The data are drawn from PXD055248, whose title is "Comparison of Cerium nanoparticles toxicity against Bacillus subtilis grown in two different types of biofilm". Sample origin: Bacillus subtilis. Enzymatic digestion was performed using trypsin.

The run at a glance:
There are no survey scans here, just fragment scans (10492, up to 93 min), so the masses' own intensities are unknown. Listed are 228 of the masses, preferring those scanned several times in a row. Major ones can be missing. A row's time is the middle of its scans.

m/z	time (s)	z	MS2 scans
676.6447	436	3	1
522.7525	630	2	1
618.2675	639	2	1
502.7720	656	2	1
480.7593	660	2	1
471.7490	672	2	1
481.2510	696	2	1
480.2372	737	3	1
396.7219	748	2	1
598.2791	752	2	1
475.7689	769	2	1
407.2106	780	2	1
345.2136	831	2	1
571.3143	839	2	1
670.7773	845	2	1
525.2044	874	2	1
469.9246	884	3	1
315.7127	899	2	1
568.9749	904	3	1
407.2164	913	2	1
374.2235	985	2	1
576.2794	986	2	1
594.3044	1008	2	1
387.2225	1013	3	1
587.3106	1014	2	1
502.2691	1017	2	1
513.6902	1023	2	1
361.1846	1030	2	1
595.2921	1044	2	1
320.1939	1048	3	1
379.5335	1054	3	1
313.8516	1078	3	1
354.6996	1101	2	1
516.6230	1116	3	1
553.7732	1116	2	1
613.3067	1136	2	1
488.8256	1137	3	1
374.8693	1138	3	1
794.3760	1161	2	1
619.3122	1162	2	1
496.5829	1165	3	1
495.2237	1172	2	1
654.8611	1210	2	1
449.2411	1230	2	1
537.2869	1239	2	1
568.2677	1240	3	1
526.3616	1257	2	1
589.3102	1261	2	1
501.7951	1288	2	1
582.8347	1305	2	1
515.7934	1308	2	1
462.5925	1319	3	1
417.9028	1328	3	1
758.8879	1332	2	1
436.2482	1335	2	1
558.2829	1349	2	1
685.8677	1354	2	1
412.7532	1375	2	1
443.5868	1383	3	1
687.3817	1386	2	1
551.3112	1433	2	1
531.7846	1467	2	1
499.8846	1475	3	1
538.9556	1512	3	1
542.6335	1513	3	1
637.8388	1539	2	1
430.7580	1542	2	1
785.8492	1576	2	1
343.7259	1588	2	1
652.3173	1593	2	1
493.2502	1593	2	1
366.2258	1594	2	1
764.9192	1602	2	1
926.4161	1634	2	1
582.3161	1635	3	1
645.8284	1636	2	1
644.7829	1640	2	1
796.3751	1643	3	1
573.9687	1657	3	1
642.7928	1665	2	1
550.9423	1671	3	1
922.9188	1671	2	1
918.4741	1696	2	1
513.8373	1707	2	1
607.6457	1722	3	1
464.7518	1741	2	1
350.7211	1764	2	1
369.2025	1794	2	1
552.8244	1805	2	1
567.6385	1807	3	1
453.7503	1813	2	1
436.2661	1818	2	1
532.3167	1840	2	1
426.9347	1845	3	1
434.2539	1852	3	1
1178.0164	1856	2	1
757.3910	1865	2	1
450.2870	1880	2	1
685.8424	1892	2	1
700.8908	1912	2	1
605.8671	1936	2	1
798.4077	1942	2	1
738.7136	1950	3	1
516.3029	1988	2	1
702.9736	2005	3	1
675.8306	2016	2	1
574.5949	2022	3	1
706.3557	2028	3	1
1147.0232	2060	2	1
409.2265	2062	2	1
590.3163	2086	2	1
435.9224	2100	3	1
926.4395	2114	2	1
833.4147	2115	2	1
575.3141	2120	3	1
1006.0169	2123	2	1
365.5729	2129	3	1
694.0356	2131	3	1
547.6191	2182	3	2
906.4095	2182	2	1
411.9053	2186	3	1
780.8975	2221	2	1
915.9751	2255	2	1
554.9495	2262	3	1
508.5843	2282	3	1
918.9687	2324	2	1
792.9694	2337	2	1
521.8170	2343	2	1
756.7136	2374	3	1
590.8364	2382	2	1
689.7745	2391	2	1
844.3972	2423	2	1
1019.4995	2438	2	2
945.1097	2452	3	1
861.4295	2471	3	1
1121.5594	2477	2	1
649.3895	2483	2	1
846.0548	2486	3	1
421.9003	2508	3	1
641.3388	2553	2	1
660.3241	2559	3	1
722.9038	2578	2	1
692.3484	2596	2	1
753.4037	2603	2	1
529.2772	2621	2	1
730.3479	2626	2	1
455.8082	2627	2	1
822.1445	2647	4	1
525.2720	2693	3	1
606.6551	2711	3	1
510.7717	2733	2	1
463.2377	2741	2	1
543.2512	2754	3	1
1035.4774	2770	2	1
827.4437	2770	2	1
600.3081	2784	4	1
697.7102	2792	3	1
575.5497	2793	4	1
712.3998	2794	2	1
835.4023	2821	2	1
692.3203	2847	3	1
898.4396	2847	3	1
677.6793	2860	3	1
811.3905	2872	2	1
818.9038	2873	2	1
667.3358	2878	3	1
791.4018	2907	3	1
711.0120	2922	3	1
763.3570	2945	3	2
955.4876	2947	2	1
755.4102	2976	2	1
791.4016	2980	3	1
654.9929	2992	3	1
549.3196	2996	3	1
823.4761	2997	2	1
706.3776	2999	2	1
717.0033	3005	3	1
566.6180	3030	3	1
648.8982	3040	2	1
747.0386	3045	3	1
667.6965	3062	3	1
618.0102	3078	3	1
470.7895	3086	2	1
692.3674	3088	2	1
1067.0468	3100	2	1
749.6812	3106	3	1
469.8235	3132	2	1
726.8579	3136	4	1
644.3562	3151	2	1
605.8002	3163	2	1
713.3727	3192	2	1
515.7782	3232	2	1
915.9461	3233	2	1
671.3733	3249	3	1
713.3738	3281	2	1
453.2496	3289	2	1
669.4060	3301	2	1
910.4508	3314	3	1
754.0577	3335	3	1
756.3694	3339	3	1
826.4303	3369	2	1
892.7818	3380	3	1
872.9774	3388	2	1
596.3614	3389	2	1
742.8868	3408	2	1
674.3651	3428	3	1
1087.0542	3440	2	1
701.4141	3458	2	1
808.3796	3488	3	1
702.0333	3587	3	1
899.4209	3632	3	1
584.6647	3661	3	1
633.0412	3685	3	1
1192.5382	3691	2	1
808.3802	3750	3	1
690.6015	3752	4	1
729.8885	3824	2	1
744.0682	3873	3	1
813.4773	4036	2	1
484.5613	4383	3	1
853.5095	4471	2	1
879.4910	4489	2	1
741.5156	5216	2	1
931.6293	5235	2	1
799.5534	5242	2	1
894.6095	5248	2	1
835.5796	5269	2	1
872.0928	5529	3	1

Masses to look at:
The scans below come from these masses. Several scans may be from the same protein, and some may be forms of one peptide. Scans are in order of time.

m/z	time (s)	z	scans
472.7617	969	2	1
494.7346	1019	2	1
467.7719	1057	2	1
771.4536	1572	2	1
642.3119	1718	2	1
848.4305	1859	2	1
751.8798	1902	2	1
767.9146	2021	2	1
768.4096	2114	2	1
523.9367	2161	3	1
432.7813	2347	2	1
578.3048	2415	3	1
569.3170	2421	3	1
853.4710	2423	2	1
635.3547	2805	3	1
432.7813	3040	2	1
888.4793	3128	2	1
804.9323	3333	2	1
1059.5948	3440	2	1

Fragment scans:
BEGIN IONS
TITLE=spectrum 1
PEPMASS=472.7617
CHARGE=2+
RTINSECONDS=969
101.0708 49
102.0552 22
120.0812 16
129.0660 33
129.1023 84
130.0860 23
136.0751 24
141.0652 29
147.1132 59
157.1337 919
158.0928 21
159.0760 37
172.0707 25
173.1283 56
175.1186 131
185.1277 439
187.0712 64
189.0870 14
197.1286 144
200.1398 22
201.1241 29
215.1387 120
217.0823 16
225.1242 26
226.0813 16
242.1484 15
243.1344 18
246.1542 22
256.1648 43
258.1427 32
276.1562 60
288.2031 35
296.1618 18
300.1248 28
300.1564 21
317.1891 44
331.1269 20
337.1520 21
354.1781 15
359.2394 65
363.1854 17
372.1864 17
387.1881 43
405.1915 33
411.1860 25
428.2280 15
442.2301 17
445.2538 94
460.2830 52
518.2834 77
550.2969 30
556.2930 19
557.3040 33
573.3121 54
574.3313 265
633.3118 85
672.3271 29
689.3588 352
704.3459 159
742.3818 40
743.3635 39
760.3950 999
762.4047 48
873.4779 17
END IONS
Likeliest peptide: ALADNTALR (very high, 99%)
Source protein: Alanine dehydrogenase (ald, Q08352)
Peak assignments: 157.13 = a2 | 158.09 = y1-NH3 | 159.08 = internal-AD-CO | 175.12 = y1 | 185.13 = b2 | 187.07 = internal-AD | 256.16 = b3 | 288.20 = y2 | 300.16 = internal-LAD | 331.13 = internal-DNT | 359.24 = y3 | 372.19 = y7-NH3²⁺ | 460.28 = y4 | 557.30 = y5-NH3 | 574.33 = y5 | 672.33 = y6-NH3 | 689.36 = y6 | 742.38 = y7-H2O | 743.36 = y7-NH3 | 760.40 = y7 | 873.48 = y8

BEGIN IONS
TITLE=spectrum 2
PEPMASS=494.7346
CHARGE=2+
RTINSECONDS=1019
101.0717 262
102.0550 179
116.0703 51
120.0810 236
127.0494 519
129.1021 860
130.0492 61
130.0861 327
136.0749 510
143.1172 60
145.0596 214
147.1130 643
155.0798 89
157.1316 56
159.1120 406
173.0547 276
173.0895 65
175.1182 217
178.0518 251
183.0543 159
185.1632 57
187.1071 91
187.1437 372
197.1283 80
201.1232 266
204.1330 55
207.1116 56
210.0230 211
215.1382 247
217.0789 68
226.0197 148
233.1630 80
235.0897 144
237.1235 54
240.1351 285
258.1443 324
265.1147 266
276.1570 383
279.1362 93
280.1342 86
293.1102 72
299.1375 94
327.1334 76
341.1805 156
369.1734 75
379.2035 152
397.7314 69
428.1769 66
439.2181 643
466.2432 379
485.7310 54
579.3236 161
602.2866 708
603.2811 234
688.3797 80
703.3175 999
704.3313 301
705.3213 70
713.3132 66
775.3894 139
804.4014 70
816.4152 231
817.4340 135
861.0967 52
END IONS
Likeliest peptide: GDLTYYEK (very high, 99%)
Source protein: Aminopeptidase YwaD (ywaD, P25152)
Peak assignments: 102.06 = immonium E | 129.10 = y1-H2O | 130.09 = y1-NH3 | 136.07 = immonium Y | 145.06 = a2 | 147.11 = y1 | 173.05 = b2 | 258.14 = a3 | 276.16 = y2 | 369.17 = b4-H2O | 439.22 = y3 | 485.73 = parent-H2O²⁺ | 602.29 = y4 | 703.32 = y5 | 713.31 = b6 | 816.42 = y6

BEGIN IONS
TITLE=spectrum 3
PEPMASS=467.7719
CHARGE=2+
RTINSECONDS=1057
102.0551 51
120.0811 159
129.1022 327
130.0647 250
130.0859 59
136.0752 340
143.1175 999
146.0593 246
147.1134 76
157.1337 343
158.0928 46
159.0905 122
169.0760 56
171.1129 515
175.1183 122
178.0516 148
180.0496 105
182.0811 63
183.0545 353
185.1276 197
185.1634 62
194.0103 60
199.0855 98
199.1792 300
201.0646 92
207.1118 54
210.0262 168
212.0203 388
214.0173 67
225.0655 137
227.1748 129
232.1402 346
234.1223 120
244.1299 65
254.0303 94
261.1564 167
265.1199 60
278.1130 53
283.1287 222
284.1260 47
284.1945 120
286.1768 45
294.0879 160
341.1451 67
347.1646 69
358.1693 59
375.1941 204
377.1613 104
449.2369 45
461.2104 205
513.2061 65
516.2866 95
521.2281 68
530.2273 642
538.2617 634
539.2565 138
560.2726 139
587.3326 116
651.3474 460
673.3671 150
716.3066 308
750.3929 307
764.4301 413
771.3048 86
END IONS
Likeliest peptide: AVIIYNNK (very high, 99%)
Source protein: Aminopeptidase YwaD (ywaD, P25152)
Peak assignments: 129.10 = y1-H2O | 130.09 = y1-NH3 | 136.08 = immonium Y | 143.12 = a2 | 147.11 = y1 | 171.11 = b2 | 244.13 = y2-NH3 | 261.16 = y2 | 284.19 = b3 | 358.17 = y3-NH3 | 375.19 = y3 | 521.23 = y4-NH3 | 538.26 = y4 | 651.35 = y5 | 764.43 = y6

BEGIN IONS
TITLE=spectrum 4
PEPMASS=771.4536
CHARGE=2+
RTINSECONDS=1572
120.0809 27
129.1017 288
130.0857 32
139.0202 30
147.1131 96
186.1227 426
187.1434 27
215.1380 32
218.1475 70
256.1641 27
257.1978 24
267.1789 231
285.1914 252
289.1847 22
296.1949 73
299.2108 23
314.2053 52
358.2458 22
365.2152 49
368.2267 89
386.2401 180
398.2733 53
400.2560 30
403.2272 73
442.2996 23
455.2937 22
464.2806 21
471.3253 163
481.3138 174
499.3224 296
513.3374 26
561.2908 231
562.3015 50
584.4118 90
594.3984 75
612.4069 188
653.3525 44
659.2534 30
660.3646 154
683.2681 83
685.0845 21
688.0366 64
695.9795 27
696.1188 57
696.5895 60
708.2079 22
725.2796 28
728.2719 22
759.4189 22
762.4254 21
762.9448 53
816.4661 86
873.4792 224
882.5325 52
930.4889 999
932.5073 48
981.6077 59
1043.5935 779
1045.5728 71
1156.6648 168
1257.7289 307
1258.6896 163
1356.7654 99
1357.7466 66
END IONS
Likeliest peptide: GKVTIIGGGVVGTNAAK (very high, 99%)
Source protein: Alanine dehydrogenase (ald, Q08352)
Peak assignments: 129.10 = y1-H2O | 130.09 = y1-NH3 | 147.11 = y1 | 186.12 = b2 | 187.14 = internal-TI-CO | 215.14 = internal-TI | 218.15 = y2 | 256.16 = internal-GVV | 257.20 = a3 | 267.18 = b3-H2O | 285.19 = b3 | 289.18 = y3 | 296.19 = internal-VTI-H2O | 314.21 = internal-VTI | 358.25 = a4 | 368.23 = b4-H2O | 386.24 = b4 | 403.23 = y4 | 442.30 = internal-KVTI | 471.33 = a5 | 481.31 = b5-H2O | 499.32 = b5 | 561.29 = y6 | 584.41 = a6 | 594.40 = b6-H2O | 612.41 = b6 | 660.36 = y7 | 762.94 = parent-NH3²⁺ | 816.47 = y9 | 873.48 = y10 | 882.53 = b10 | 930.49 = y11 | 981.61 = b11 | 1043.59 = y12 | 1156.66 = y13 | 1257.73 = y14 | 1356.77 = y15

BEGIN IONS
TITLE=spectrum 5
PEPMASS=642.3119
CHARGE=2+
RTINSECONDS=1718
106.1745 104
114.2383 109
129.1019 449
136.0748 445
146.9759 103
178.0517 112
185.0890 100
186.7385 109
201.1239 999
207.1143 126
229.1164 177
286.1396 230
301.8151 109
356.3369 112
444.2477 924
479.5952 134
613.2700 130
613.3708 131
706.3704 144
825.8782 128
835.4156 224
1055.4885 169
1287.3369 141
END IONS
Likeliest peptide: DLGYEYVPAEK (very high, 99%)
Source protein: Alanine dehydrogenase (ald, Q08352)
Peak assignments: 129.10 = y1-H2O | 136.07 = immonium Y | 201.12 = a2 | 229.12 = b2 | 286.14 = b3 | 444.25 = y4 | 706.37 = y6 | 835.42 = y7 | 1055.49 = y9

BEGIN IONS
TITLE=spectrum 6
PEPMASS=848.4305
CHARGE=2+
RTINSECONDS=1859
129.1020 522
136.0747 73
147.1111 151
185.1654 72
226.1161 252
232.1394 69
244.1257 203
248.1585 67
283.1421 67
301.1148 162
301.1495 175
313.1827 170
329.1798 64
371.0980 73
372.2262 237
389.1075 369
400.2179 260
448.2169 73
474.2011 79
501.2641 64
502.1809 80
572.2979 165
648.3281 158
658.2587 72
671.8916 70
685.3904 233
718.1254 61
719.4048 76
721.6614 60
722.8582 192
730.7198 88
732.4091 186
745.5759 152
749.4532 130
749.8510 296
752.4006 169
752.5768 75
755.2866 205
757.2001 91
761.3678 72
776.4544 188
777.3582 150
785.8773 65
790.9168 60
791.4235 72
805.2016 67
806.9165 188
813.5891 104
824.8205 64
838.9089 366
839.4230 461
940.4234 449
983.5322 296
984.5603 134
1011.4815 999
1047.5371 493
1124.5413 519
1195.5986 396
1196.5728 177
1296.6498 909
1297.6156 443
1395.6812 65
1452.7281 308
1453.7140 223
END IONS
Likeliest peptide: DKGVTAIAYETVSEGR (very high, 99%)
Source protein: Alanine dehydrogenase (ald, Q08352)
Peak assignments: 136.07 = immonium Y | 226.12 = b2-H2O | 232.14 = y2 | 244.13 = b2 | 283.14 = b3-H2O | 301.15 = b3 | 329.18 = internal-GVTA | 400.22 = b4 | 448.22 = y4 | 501.26 = b5 | 572.30 = b6 | 648.33 = y6 | 685.39 = b7 | 761.37 = b15²⁺ | 777.36 = y7 | 790.92 = y15²⁺ | 791.42 = y15²⁺+i | 839.42 = parent-H2O²⁺ | 940.42 = y8 | 1011.48 = y9 | 1124.54 = y10 | 1195.60 = y11 | 1296.65 = y12 | 1452.73 = y14

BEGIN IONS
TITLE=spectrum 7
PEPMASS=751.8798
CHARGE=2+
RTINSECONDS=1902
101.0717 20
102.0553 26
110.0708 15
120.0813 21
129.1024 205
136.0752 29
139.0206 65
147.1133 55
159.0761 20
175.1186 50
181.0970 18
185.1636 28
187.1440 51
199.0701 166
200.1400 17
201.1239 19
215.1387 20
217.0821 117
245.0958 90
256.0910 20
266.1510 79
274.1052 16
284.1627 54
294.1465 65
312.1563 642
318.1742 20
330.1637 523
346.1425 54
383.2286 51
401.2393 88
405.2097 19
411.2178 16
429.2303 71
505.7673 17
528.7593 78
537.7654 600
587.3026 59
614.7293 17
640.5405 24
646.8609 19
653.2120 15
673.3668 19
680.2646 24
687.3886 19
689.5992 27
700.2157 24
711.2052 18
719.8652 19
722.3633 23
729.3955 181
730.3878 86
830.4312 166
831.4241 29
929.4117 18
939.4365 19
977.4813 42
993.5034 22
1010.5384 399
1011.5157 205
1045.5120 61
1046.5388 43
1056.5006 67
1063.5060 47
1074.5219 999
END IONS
Likeliest peptide: ESLVPM[+15.9949]TPNLSGNK (very high, 99%)
Source protein: Aminopeptidase YwaD (ywaD, P25152)
Peak assignments: 102.06 = a1 | 129.10 = y1-H2O | 147.11 = y1 | 199.07 = b2-H2O | 201.12 = internal-SL | 217.08 = b2 | 245.10 = internal-PM[+15.9949] | 312.16 = b3-H2O | 318.17 = y3 | 330.16 = b3 | 346.14 = internal-PM[+15.9949]T | 401.24 = a4 | 405.21 = y4 | 411.22 = b4-H2O | 429.23 = b4 | 505.77 = y10-CH4SO²⁺ | 528.76 = y10-H2O²⁺ | 537.77 = y10²⁺ | 587.30 = y11²⁺ | 729.40 = y7 | 830.43 = y8 | 977.48 = y9 | 1056.50 = y10-H2O | 1074.52 = y10

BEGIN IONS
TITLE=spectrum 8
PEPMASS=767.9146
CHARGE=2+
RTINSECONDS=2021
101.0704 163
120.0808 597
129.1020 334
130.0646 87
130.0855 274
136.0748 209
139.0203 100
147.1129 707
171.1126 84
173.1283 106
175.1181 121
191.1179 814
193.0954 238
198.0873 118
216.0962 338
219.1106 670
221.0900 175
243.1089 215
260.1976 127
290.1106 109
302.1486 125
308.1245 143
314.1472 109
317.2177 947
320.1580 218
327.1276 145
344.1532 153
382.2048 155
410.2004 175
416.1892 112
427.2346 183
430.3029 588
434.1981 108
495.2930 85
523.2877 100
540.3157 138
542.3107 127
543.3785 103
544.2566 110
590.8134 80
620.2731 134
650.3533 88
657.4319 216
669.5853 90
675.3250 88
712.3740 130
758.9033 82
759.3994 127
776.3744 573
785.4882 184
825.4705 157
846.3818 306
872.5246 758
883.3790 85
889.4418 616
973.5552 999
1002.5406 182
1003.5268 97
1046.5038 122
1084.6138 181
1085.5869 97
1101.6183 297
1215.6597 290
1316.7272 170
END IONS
Likeliest peptide: AFTNQTSQNIIGIK (very high, 99%)
Source protein: Aminopeptidase YwaD (ywaD, P25152)
Peak assignments: 101.07 = immonium Q | 120.08 = immonium F | 129.10 = y1-H2O | 130.09 = y1-NH3 | 147.11 = y1 | 171.11 = internal-IG | 191.12 = a2 | 198.09 = internal-TN-H2O | 216.10 = internal-TN | 219.11 = b2 | 243.11 = internal-NQ | 260.20 = y2 | 302.15 = b3-H2O | 317.22 = y3 | 320.16 = b3 | 344.15 = internal-TNQ | 416.19 = b4-H2O | 430.30 = y4 | 434.20 = b4 | 542.31 = y10-H2O²⁺ | 543.38 = y5 | 544.26 = b5-H2O | 650.35 = y12-NH3²⁺ | 657.43 = y6 | 758.90 = parent-H2O²⁺ | 759.40 = parent-NH3²⁺ | 785.49 = y7 | 872.52 = y8 | 973.56 = y9 | 1084.61 = y10-NH3 | 1101.62 = y10 | 1215.66 = y11 | 1316.73 = y12

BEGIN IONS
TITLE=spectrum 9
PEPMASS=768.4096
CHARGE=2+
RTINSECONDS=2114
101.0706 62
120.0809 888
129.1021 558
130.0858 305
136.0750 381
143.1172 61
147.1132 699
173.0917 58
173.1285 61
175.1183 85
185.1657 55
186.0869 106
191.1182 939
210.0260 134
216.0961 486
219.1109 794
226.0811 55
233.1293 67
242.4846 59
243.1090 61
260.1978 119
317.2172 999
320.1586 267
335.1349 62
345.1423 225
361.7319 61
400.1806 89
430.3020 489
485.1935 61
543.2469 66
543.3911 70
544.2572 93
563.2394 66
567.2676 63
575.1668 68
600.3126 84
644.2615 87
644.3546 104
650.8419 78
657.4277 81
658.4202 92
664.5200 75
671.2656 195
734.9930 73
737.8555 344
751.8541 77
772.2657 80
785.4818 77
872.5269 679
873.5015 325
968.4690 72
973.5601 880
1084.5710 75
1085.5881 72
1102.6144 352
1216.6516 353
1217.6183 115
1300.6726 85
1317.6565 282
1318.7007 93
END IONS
Against scan 8, the neutral mass is about 0.99 Da heavier. Shared peaks include scan 8's y2, y3, y4, y5, y6, y7, y8 and y9. Moved by the same mass: scan 8's y10 to 1102.61, y11 to 1216.65.
Likeliest peptide: AFTNQ[+0.9840]TSQNIIGIK (high, 95%)
Source protein: Aminopeptidase YwaD (ywaD, P25152)
Peak assignments: 101.07 = immonium Q | 120.08 = immonium F | 129.10 = y1-H2O | 130.09 = y1-NH3 | 147.11 = y1 | 191.12 = a2 | 216.10 = internal-TN | 219.11 = b2 | 243.11 = internal-QN | 260.20 = y2 | 317.22 = y3 | 320.16 = b3 | 345.14 = internal-TNQ[+0.9840] | 430.30 = y4 | 543.39 = y5 | 563.24 = b5 | 600.31 = y11-NH3²⁺ | 650.84 = y12-NH3²⁺ | 657.43 = y6 | 785.48 = y7 | 872.53 = y8 | 973.56 = y9 | 1085.59 = y10-NH3 | 1102.61 = y10 | 1216.65 = y11 | 1300.67 = y12-NH3

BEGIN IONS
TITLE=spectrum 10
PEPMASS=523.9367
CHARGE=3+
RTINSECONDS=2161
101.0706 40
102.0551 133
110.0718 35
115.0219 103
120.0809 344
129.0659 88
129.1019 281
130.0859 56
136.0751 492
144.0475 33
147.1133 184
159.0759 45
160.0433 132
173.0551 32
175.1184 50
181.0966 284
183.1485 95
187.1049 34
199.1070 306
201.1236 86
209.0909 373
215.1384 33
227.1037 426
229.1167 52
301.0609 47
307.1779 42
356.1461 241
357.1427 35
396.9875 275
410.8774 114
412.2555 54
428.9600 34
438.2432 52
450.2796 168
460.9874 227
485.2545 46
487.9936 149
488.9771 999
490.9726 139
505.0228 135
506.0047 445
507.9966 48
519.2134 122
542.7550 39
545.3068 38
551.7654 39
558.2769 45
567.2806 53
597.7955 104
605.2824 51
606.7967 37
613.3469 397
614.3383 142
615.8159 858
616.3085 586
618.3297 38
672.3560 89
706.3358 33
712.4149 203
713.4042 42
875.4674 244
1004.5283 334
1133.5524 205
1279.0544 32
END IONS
Likeliest peptide: EPLPEEYVYFRK (very high, 99%)
Source protein: Alanine dehydrogenase (ald, Q08352)
Peak assignments: 102.06 = a1 | 120.08 = immonium F | 129.10 = y1-H2O | 130.09 = y1-NH3 | 136.08 = immonium Y | 147.11 = y1 | 199.11 = a2 | 209.09 = b2-H2O | 227.10 = b2 | 307.18 = y4²⁺ | 356.15 = internal-PEE | 410.88 = y9³⁺ | 438.24 = y6²⁺ | 450.28 = y3 | 519.21 = internal-PEEY | 558.28 = y8-H2O²⁺ | 567.28 = y8²⁺ | 606.80 = y9-H2O²⁺ | 613.35 = y4 | 615.82 = y9²⁺ | 672.36 = y10²⁺ | 712.41 = y5 | 875.47 = y6 | 1004.53 = y7 | 1133.55 = y8

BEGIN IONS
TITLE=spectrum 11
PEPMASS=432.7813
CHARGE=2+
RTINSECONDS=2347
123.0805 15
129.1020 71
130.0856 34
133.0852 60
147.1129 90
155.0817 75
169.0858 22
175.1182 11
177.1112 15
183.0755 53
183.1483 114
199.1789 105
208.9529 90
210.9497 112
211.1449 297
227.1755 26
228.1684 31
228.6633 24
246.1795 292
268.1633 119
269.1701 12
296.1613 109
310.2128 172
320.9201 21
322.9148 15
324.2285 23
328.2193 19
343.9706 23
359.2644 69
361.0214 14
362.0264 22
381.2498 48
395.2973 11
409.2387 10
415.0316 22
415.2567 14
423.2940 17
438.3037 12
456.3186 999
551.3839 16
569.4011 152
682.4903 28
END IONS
Likeliest peptide: unassigned

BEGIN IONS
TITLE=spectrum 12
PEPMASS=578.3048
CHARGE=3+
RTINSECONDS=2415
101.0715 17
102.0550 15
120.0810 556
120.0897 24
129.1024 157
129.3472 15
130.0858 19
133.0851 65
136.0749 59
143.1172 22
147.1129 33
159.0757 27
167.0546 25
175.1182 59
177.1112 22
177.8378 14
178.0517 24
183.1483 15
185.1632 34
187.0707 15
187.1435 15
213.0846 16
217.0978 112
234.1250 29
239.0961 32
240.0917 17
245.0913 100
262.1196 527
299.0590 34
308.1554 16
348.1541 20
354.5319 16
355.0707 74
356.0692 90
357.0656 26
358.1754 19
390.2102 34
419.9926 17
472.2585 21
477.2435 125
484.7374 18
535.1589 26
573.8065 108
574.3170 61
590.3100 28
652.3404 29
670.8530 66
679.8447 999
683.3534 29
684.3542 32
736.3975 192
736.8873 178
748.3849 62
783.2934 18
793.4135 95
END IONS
Likeliest peptide: FNIPDRLEGTLSSAGR (very high, 99%)
Source protein: Aminopeptidase YwaD (ywaD, P25152)
Peak assignments: 102.06 = immonium E | 120.08 = immonium F | 159.08 = internal-GT | 175.12 = y1 | 187.07 = internal-EG | 213.08 = internal-PD | 234.13 = a2 | 245.09 = b2-NH3 | 262.12 = b2 | 358.18 = b3-NH3 | 390.21 = y4 | 472.26 = b4 | 477.24 = y5 | 484.74 = b8-NH3²⁺ | 573.81 = y11²⁺ | 670.85 = y13-H2O²⁺ | 679.84 = y13²⁺ | 736.40 = y14²⁺ | 748.38 = y8 | 793.41 = y15²⁺

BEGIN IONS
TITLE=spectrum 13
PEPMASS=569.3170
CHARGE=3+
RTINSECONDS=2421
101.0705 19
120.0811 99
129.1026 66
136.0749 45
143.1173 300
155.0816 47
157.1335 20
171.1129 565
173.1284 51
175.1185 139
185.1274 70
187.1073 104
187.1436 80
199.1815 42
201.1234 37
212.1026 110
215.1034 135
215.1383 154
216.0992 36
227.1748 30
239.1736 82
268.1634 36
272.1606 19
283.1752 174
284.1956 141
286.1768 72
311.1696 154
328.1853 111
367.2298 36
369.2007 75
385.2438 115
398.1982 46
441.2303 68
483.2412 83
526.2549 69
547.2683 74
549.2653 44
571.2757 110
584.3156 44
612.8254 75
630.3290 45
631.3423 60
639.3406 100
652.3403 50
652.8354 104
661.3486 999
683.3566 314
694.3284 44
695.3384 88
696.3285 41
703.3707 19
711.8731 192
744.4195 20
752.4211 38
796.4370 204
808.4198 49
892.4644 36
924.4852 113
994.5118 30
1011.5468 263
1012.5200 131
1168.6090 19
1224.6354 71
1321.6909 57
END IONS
Likeliest peptide: VALTPGGVSQLISNGHR (very high, 99%)
Source protein: Alanine dehydrogenase (ald, Q08352)
Peak assignments: 101.07 = immonium Q | 143.12 = a2 | 155.08 = internal-PG | 157.13 = internal-AL-CO | 171.11 = b2 | 173.13 = internal-IS-CO | 175.12 = y1 | 185.13 = internal-AL | 187.11 = internal-VS | 187.14 = internal-LT-CO | 199.18 = internal-LI-CO | 201.12 = internal-IS | 212.10 = internal-PGG | 215.14 = internal-LT | 216.10 = internal-SQ | 227.17 = internal-LI | 268.16 = internal-ALT-H2O | 284.20 = b3 | 286.18 = internal-ALT | 311.17 = internal-PGGV | 367.23 = b4-H2O | 369.20 = y3 | 385.24 = b4 | 483.24 = y4 | 584.32 = y11²⁺ | 612.83 = y12²⁺ | 652.34 = y13-H2O²⁺ | 652.84 = y13-NH3²⁺ | 661.35 = y13²⁺ | 683.36 = y6 | 703.37 = y14-NH3²⁺ | 711.87 = y14²⁺ | 796.44 = y7 | 924.49 = y8 | 994.51 = y9-NH3 | 1011.55 = y9 | 1224.64 = y12 | 1321.69 = y13

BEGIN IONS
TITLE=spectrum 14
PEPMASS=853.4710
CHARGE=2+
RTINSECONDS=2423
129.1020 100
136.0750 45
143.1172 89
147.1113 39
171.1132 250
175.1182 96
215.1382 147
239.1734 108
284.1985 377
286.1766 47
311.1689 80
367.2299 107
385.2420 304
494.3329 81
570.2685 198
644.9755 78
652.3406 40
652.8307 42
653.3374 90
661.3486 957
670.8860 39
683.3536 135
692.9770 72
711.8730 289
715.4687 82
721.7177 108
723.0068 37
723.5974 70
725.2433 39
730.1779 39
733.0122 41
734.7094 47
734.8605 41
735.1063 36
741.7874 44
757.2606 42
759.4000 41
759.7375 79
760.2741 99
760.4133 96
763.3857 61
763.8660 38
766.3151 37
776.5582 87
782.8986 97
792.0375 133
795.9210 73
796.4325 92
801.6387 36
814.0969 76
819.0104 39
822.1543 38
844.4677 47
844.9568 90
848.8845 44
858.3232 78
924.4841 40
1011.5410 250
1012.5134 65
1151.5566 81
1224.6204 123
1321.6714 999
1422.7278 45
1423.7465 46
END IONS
Same neutral mass as scan 13, in a different charge state and at about the same time. Shared peaks include scan 13's y6, y7, y8, y9, y12, y13, y13²⁺ and y14²⁺.
Likeliest peptide: VALTPGGVSQLISNGHR (very high, 99%)
Source protein: Alanine dehydrogenase (ald, Q08352)
Peak assignments: 143.12 = a2 | 171.11 = b2 | 175.12 = y1 | 215.14 = internal-LT | 284.20 = b3 | 286.18 = internal-ALT | 311.17 = internal-PGGV | 367.23 = b4-H2O | 385.24 = b4 | 570.27 = y5 | 652.34 = y13-H2O²⁺ | 652.83 = y13-NH3²⁺ | 661.35 = y13²⁺ | 683.35 = y6 | 711.87 = y14²⁺ | 759.40 = y15-H2O²⁺ | 796.43 = y7 | 844.47 = parent-H2O²⁺ | 844.96 = parent-NH3²⁺ | 924.48 = y8 | 1011.54 = y9 | 1224.62 = y12 | 1321.67 = y13 | 1422.73 = y14

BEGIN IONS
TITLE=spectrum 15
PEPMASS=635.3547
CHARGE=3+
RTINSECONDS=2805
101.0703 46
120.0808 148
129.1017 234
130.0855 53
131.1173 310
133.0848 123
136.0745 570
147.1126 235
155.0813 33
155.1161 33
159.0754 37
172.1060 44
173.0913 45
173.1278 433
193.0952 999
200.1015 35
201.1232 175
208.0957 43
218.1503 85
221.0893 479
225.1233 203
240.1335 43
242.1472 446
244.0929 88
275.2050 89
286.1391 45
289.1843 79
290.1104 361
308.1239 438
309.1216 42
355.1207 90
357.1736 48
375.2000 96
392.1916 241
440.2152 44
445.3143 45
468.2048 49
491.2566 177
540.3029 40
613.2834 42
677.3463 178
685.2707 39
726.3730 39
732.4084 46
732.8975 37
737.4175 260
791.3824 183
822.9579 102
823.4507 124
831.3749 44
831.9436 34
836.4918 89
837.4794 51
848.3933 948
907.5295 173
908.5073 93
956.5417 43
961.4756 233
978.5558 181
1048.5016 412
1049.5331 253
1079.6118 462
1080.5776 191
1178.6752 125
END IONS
Likeliest peptide: LQQAGDLVTAAVYEAVKK (very high, 99%)
Source protein: Aminopeptidase YwaD (ywaD, P25152)
Peak assignments: 101.07 = immonium Q | 129.10 = y1-H2O | 130.09 = y1-NH3 | 136.07 = immonium Y | 147.11 = y1 | 225.12 = b2-NH3 | 242.15 = b2 | 244.09 = internal-AGD | 275.21 = y2 | 286.14 = internal-GDL | 357.17 = internal-AGDL | 445.31 = y4 | 540.30 = y10²⁺ | 613.28 = b6 | 726.37 = b7 | 732.41 = y14²⁺ | 737.42 = y6 | 822.96 = y16-H2O²⁺ | 823.45 = y16-NH3²⁺ | 831.94 = y16²⁺ | 836.49 = y7 | 907.53 = y8 | 978.56 = y9 | 1079.61 = y10 | 1178.68 = y11

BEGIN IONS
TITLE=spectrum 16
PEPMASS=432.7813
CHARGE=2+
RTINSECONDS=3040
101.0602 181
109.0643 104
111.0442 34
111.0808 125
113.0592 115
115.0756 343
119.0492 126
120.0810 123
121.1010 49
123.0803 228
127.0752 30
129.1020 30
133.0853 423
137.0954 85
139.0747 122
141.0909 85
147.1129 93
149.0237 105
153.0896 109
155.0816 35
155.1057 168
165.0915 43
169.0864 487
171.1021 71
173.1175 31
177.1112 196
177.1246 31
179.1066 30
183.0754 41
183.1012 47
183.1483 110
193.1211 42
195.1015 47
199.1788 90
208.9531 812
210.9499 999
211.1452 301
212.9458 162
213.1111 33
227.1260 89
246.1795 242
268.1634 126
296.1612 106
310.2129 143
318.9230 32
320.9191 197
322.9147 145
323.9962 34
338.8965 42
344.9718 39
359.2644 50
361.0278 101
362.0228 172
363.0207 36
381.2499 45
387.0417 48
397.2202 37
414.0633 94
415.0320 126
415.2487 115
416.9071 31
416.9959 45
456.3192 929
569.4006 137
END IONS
Likeliest peptide: unassigned

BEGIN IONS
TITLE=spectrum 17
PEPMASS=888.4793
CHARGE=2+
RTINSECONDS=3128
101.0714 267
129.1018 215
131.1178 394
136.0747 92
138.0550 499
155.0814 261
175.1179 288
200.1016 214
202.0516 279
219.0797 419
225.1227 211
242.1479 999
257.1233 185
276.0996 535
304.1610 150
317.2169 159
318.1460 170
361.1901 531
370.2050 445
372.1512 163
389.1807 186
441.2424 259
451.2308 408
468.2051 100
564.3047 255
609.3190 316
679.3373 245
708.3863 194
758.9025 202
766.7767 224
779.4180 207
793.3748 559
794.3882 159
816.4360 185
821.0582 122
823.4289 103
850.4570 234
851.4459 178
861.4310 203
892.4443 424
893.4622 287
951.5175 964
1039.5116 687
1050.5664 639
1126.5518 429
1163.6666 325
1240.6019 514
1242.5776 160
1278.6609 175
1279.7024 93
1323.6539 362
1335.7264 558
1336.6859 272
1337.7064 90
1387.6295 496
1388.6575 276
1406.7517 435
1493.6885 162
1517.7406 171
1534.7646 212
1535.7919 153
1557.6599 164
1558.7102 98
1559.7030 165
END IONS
Against scan 15, the neutral mass is about 128.10 Da lighter. Recurring here: scan 15's b2. Moved by the same mass: scan 15's y4 to 317.22 (y3 here), y6 to 609.32 (y5 here), y7 to 708.39 (y6 here), y8 to 779.42 (y7 here), y9 to 850.46 (y8 here).
Likeliest peptide: LQQAGDLVTAAVYEAVK (very high, 99%)
Source protein: Aminopeptidase YwaD (ywaD, P25152)
Peak assignments: 101.07 = immonium Q | 129.10 = y1-H2O | 136.07 = immonium Y | 225.12 = b2-NH3 | 242.15 = b2 | 257.12 = internal-QAG | 317.22 = y3 | 370.21 = b3 | 372.15 = internal-QAGD | 441.24 = b4 | 609.32 = y5 | 708.39 = y6 | 758.90 = y15-H2O²⁺ | 779.42 = y7 | 823.43 = y16-NH3²⁺ | 850.46 = y8 | 951.52 = y9 | 1050.57 = y10 | 1163.67 = y11 | 1278.66 = y12 | 1335.73 = y13 | 1406.75 = y14

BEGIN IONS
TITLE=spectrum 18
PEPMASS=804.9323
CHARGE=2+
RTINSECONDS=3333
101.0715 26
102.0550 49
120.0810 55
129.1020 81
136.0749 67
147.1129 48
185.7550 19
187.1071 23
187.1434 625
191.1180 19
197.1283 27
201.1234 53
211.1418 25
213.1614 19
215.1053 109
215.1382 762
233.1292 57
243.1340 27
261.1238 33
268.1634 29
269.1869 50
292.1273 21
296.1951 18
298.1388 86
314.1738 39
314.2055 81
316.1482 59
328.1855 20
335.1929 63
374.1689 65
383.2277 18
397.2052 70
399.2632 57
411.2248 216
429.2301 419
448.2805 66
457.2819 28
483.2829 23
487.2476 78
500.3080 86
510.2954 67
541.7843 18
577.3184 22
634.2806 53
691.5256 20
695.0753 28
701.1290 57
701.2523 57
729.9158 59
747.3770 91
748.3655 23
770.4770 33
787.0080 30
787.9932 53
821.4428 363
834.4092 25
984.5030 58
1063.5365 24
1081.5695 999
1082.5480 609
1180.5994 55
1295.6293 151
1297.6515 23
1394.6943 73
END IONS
Likeliest peptide: TLVDVPYPFEISTK (very high, 99%)
Source protein: Uncharacterized protein YlbN (ylbN, O34445)
Peak assignments: 102.06 = immonium E | 120.08 = immonium F | 129.10 = y1-H2O | 136.07 = immonium Y | 147.11 = y1 | 187.14 = a2 | 197.13 = b2-H2O | 201.12 = internal-IS | 213.16 = internal-LV | 215.14 = b2 | 233.13 = internal-PY-CO | 243.13 = internal-EI | 261.12 = internal-PY | 296.20 = b3-H2O | 314.21 = b3 | 328.19 = internal-LVD | 335.19 = y3 | 374.17 = internal-PFE | 411.22 = y7²⁺ | 429.23 = b4 | 448.28 = y4 | 510.30 = b5-H2O | 577.32 = y5 | 821.44 = y7 | 984.50 = y8 | 1063.54 = y9-H2O | 1081.57 = y9 | 1295.63 = y11 | 1394.69 = y12

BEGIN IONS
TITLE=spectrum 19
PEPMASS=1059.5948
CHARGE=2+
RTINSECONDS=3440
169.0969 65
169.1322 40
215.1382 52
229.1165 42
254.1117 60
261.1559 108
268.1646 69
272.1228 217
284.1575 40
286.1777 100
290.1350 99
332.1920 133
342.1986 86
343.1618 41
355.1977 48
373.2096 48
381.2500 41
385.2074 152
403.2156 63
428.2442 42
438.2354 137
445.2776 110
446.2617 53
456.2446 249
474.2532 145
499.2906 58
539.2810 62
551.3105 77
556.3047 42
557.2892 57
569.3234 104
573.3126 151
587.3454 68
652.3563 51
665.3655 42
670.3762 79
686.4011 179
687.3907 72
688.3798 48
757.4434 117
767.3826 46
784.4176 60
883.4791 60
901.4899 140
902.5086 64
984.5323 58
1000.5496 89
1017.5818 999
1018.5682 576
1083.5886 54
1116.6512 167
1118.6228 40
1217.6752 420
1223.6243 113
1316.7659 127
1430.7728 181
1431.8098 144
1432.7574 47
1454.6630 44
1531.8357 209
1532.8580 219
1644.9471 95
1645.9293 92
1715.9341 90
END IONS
Likeliest peptide: TSTIALTNVTVPYALQIANK (very high, 99%)
Source protein: Alanine dehydrogenase (ald, Q08352)
Peak assignments: 215.14 = internal-TI | 261.16 = y2 | 268.16 = internal-TIA-H2O | 272.12 = b3-H2O | 286.18 = internal-TIA | 290.14 = b3 | 332.19 = y3 | 373.21 = internal-STIA | 385.21 = b4-H2O | 403.22 = b4 | 428.24 = y4-NH3 | 445.28 = y4 | 446.26 = a5 | 456.24 = b5-H2O | 474.25 = b5 | 556.30 = y5-NH3 | 569.32 = b6-H2O | 587.35 = b6 | 670.38 = b7-H2O | 688.38 = b7 | 757.44 = y7 | 784.42 = b8-H2O | 883.48 = b9-H2O | 901.49 = b9 | 984.53 = b10-H2O | 1000.55 = y9-NH3 | 1017.58 = y9 | 1083.59 = b11-H2O | 1116.65 = y10 | 1217.68 = y11 | 1316.77 = y12 | 1430.77 = y13 | 1432.76 = b14 | 1531.84 = y14 | 1644.95 = y15

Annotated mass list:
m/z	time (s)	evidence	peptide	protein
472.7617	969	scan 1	ALADNTALR	ald
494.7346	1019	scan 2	GDLTYYEK	ywaD
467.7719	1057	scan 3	AVIIYNNK	ywaD
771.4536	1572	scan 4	GKVTIIGGGVVGTNAAK	ald
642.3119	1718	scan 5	DLGYEYVPAEK	ald
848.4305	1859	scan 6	DKGVTAIAYETVSEGR	ald
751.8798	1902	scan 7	ESLVPM[+15.9949]TPNLSGNK	ywaD
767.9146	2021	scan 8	AFTNQTSQNIIGIK	ywaD
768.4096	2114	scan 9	AFTNQ[+0.9840]TSQNIIGIK	ywaD
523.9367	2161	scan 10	EPLPEEYVYFRK	ald
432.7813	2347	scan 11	unknown	-
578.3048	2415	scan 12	FNIPDRLEGTLSSAGR	ywaD
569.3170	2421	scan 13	VALTPGGVSQLISNGHR	ald
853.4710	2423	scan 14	VALTPGGVSQLISNGHR	ald
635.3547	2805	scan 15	LQQAGDLVTAAVYEAVKK	ywaD
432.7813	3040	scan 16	unknown	-
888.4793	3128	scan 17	LQQAGDLVTAAVYEAVK	ywaD
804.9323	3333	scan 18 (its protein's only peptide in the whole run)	TLVDVPYPFEISTK	ylbN (rests on one peptide)
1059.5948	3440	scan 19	TSTIALTNVTVPYALQIANK	ald

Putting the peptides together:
- Scans 1, 4, 5, 6, 10, 13, 14 and 19: 7 peptides of Alanine dehydrogenase (ald, Q08352). These scans cover residues 16-32, 75-86, 108-123, 167-183, 307-326, 331-339 and 357-367 of its 378 residues.
- Scans 2, 3, 7, 8, 9, 12, 15 and 17: 7 peptides of Aminopeptidase YwaD (ywaD, P25152). These scans cover residues 92-107, 154-161, 172-193, 221-234 and 415-432 of its 455 residues.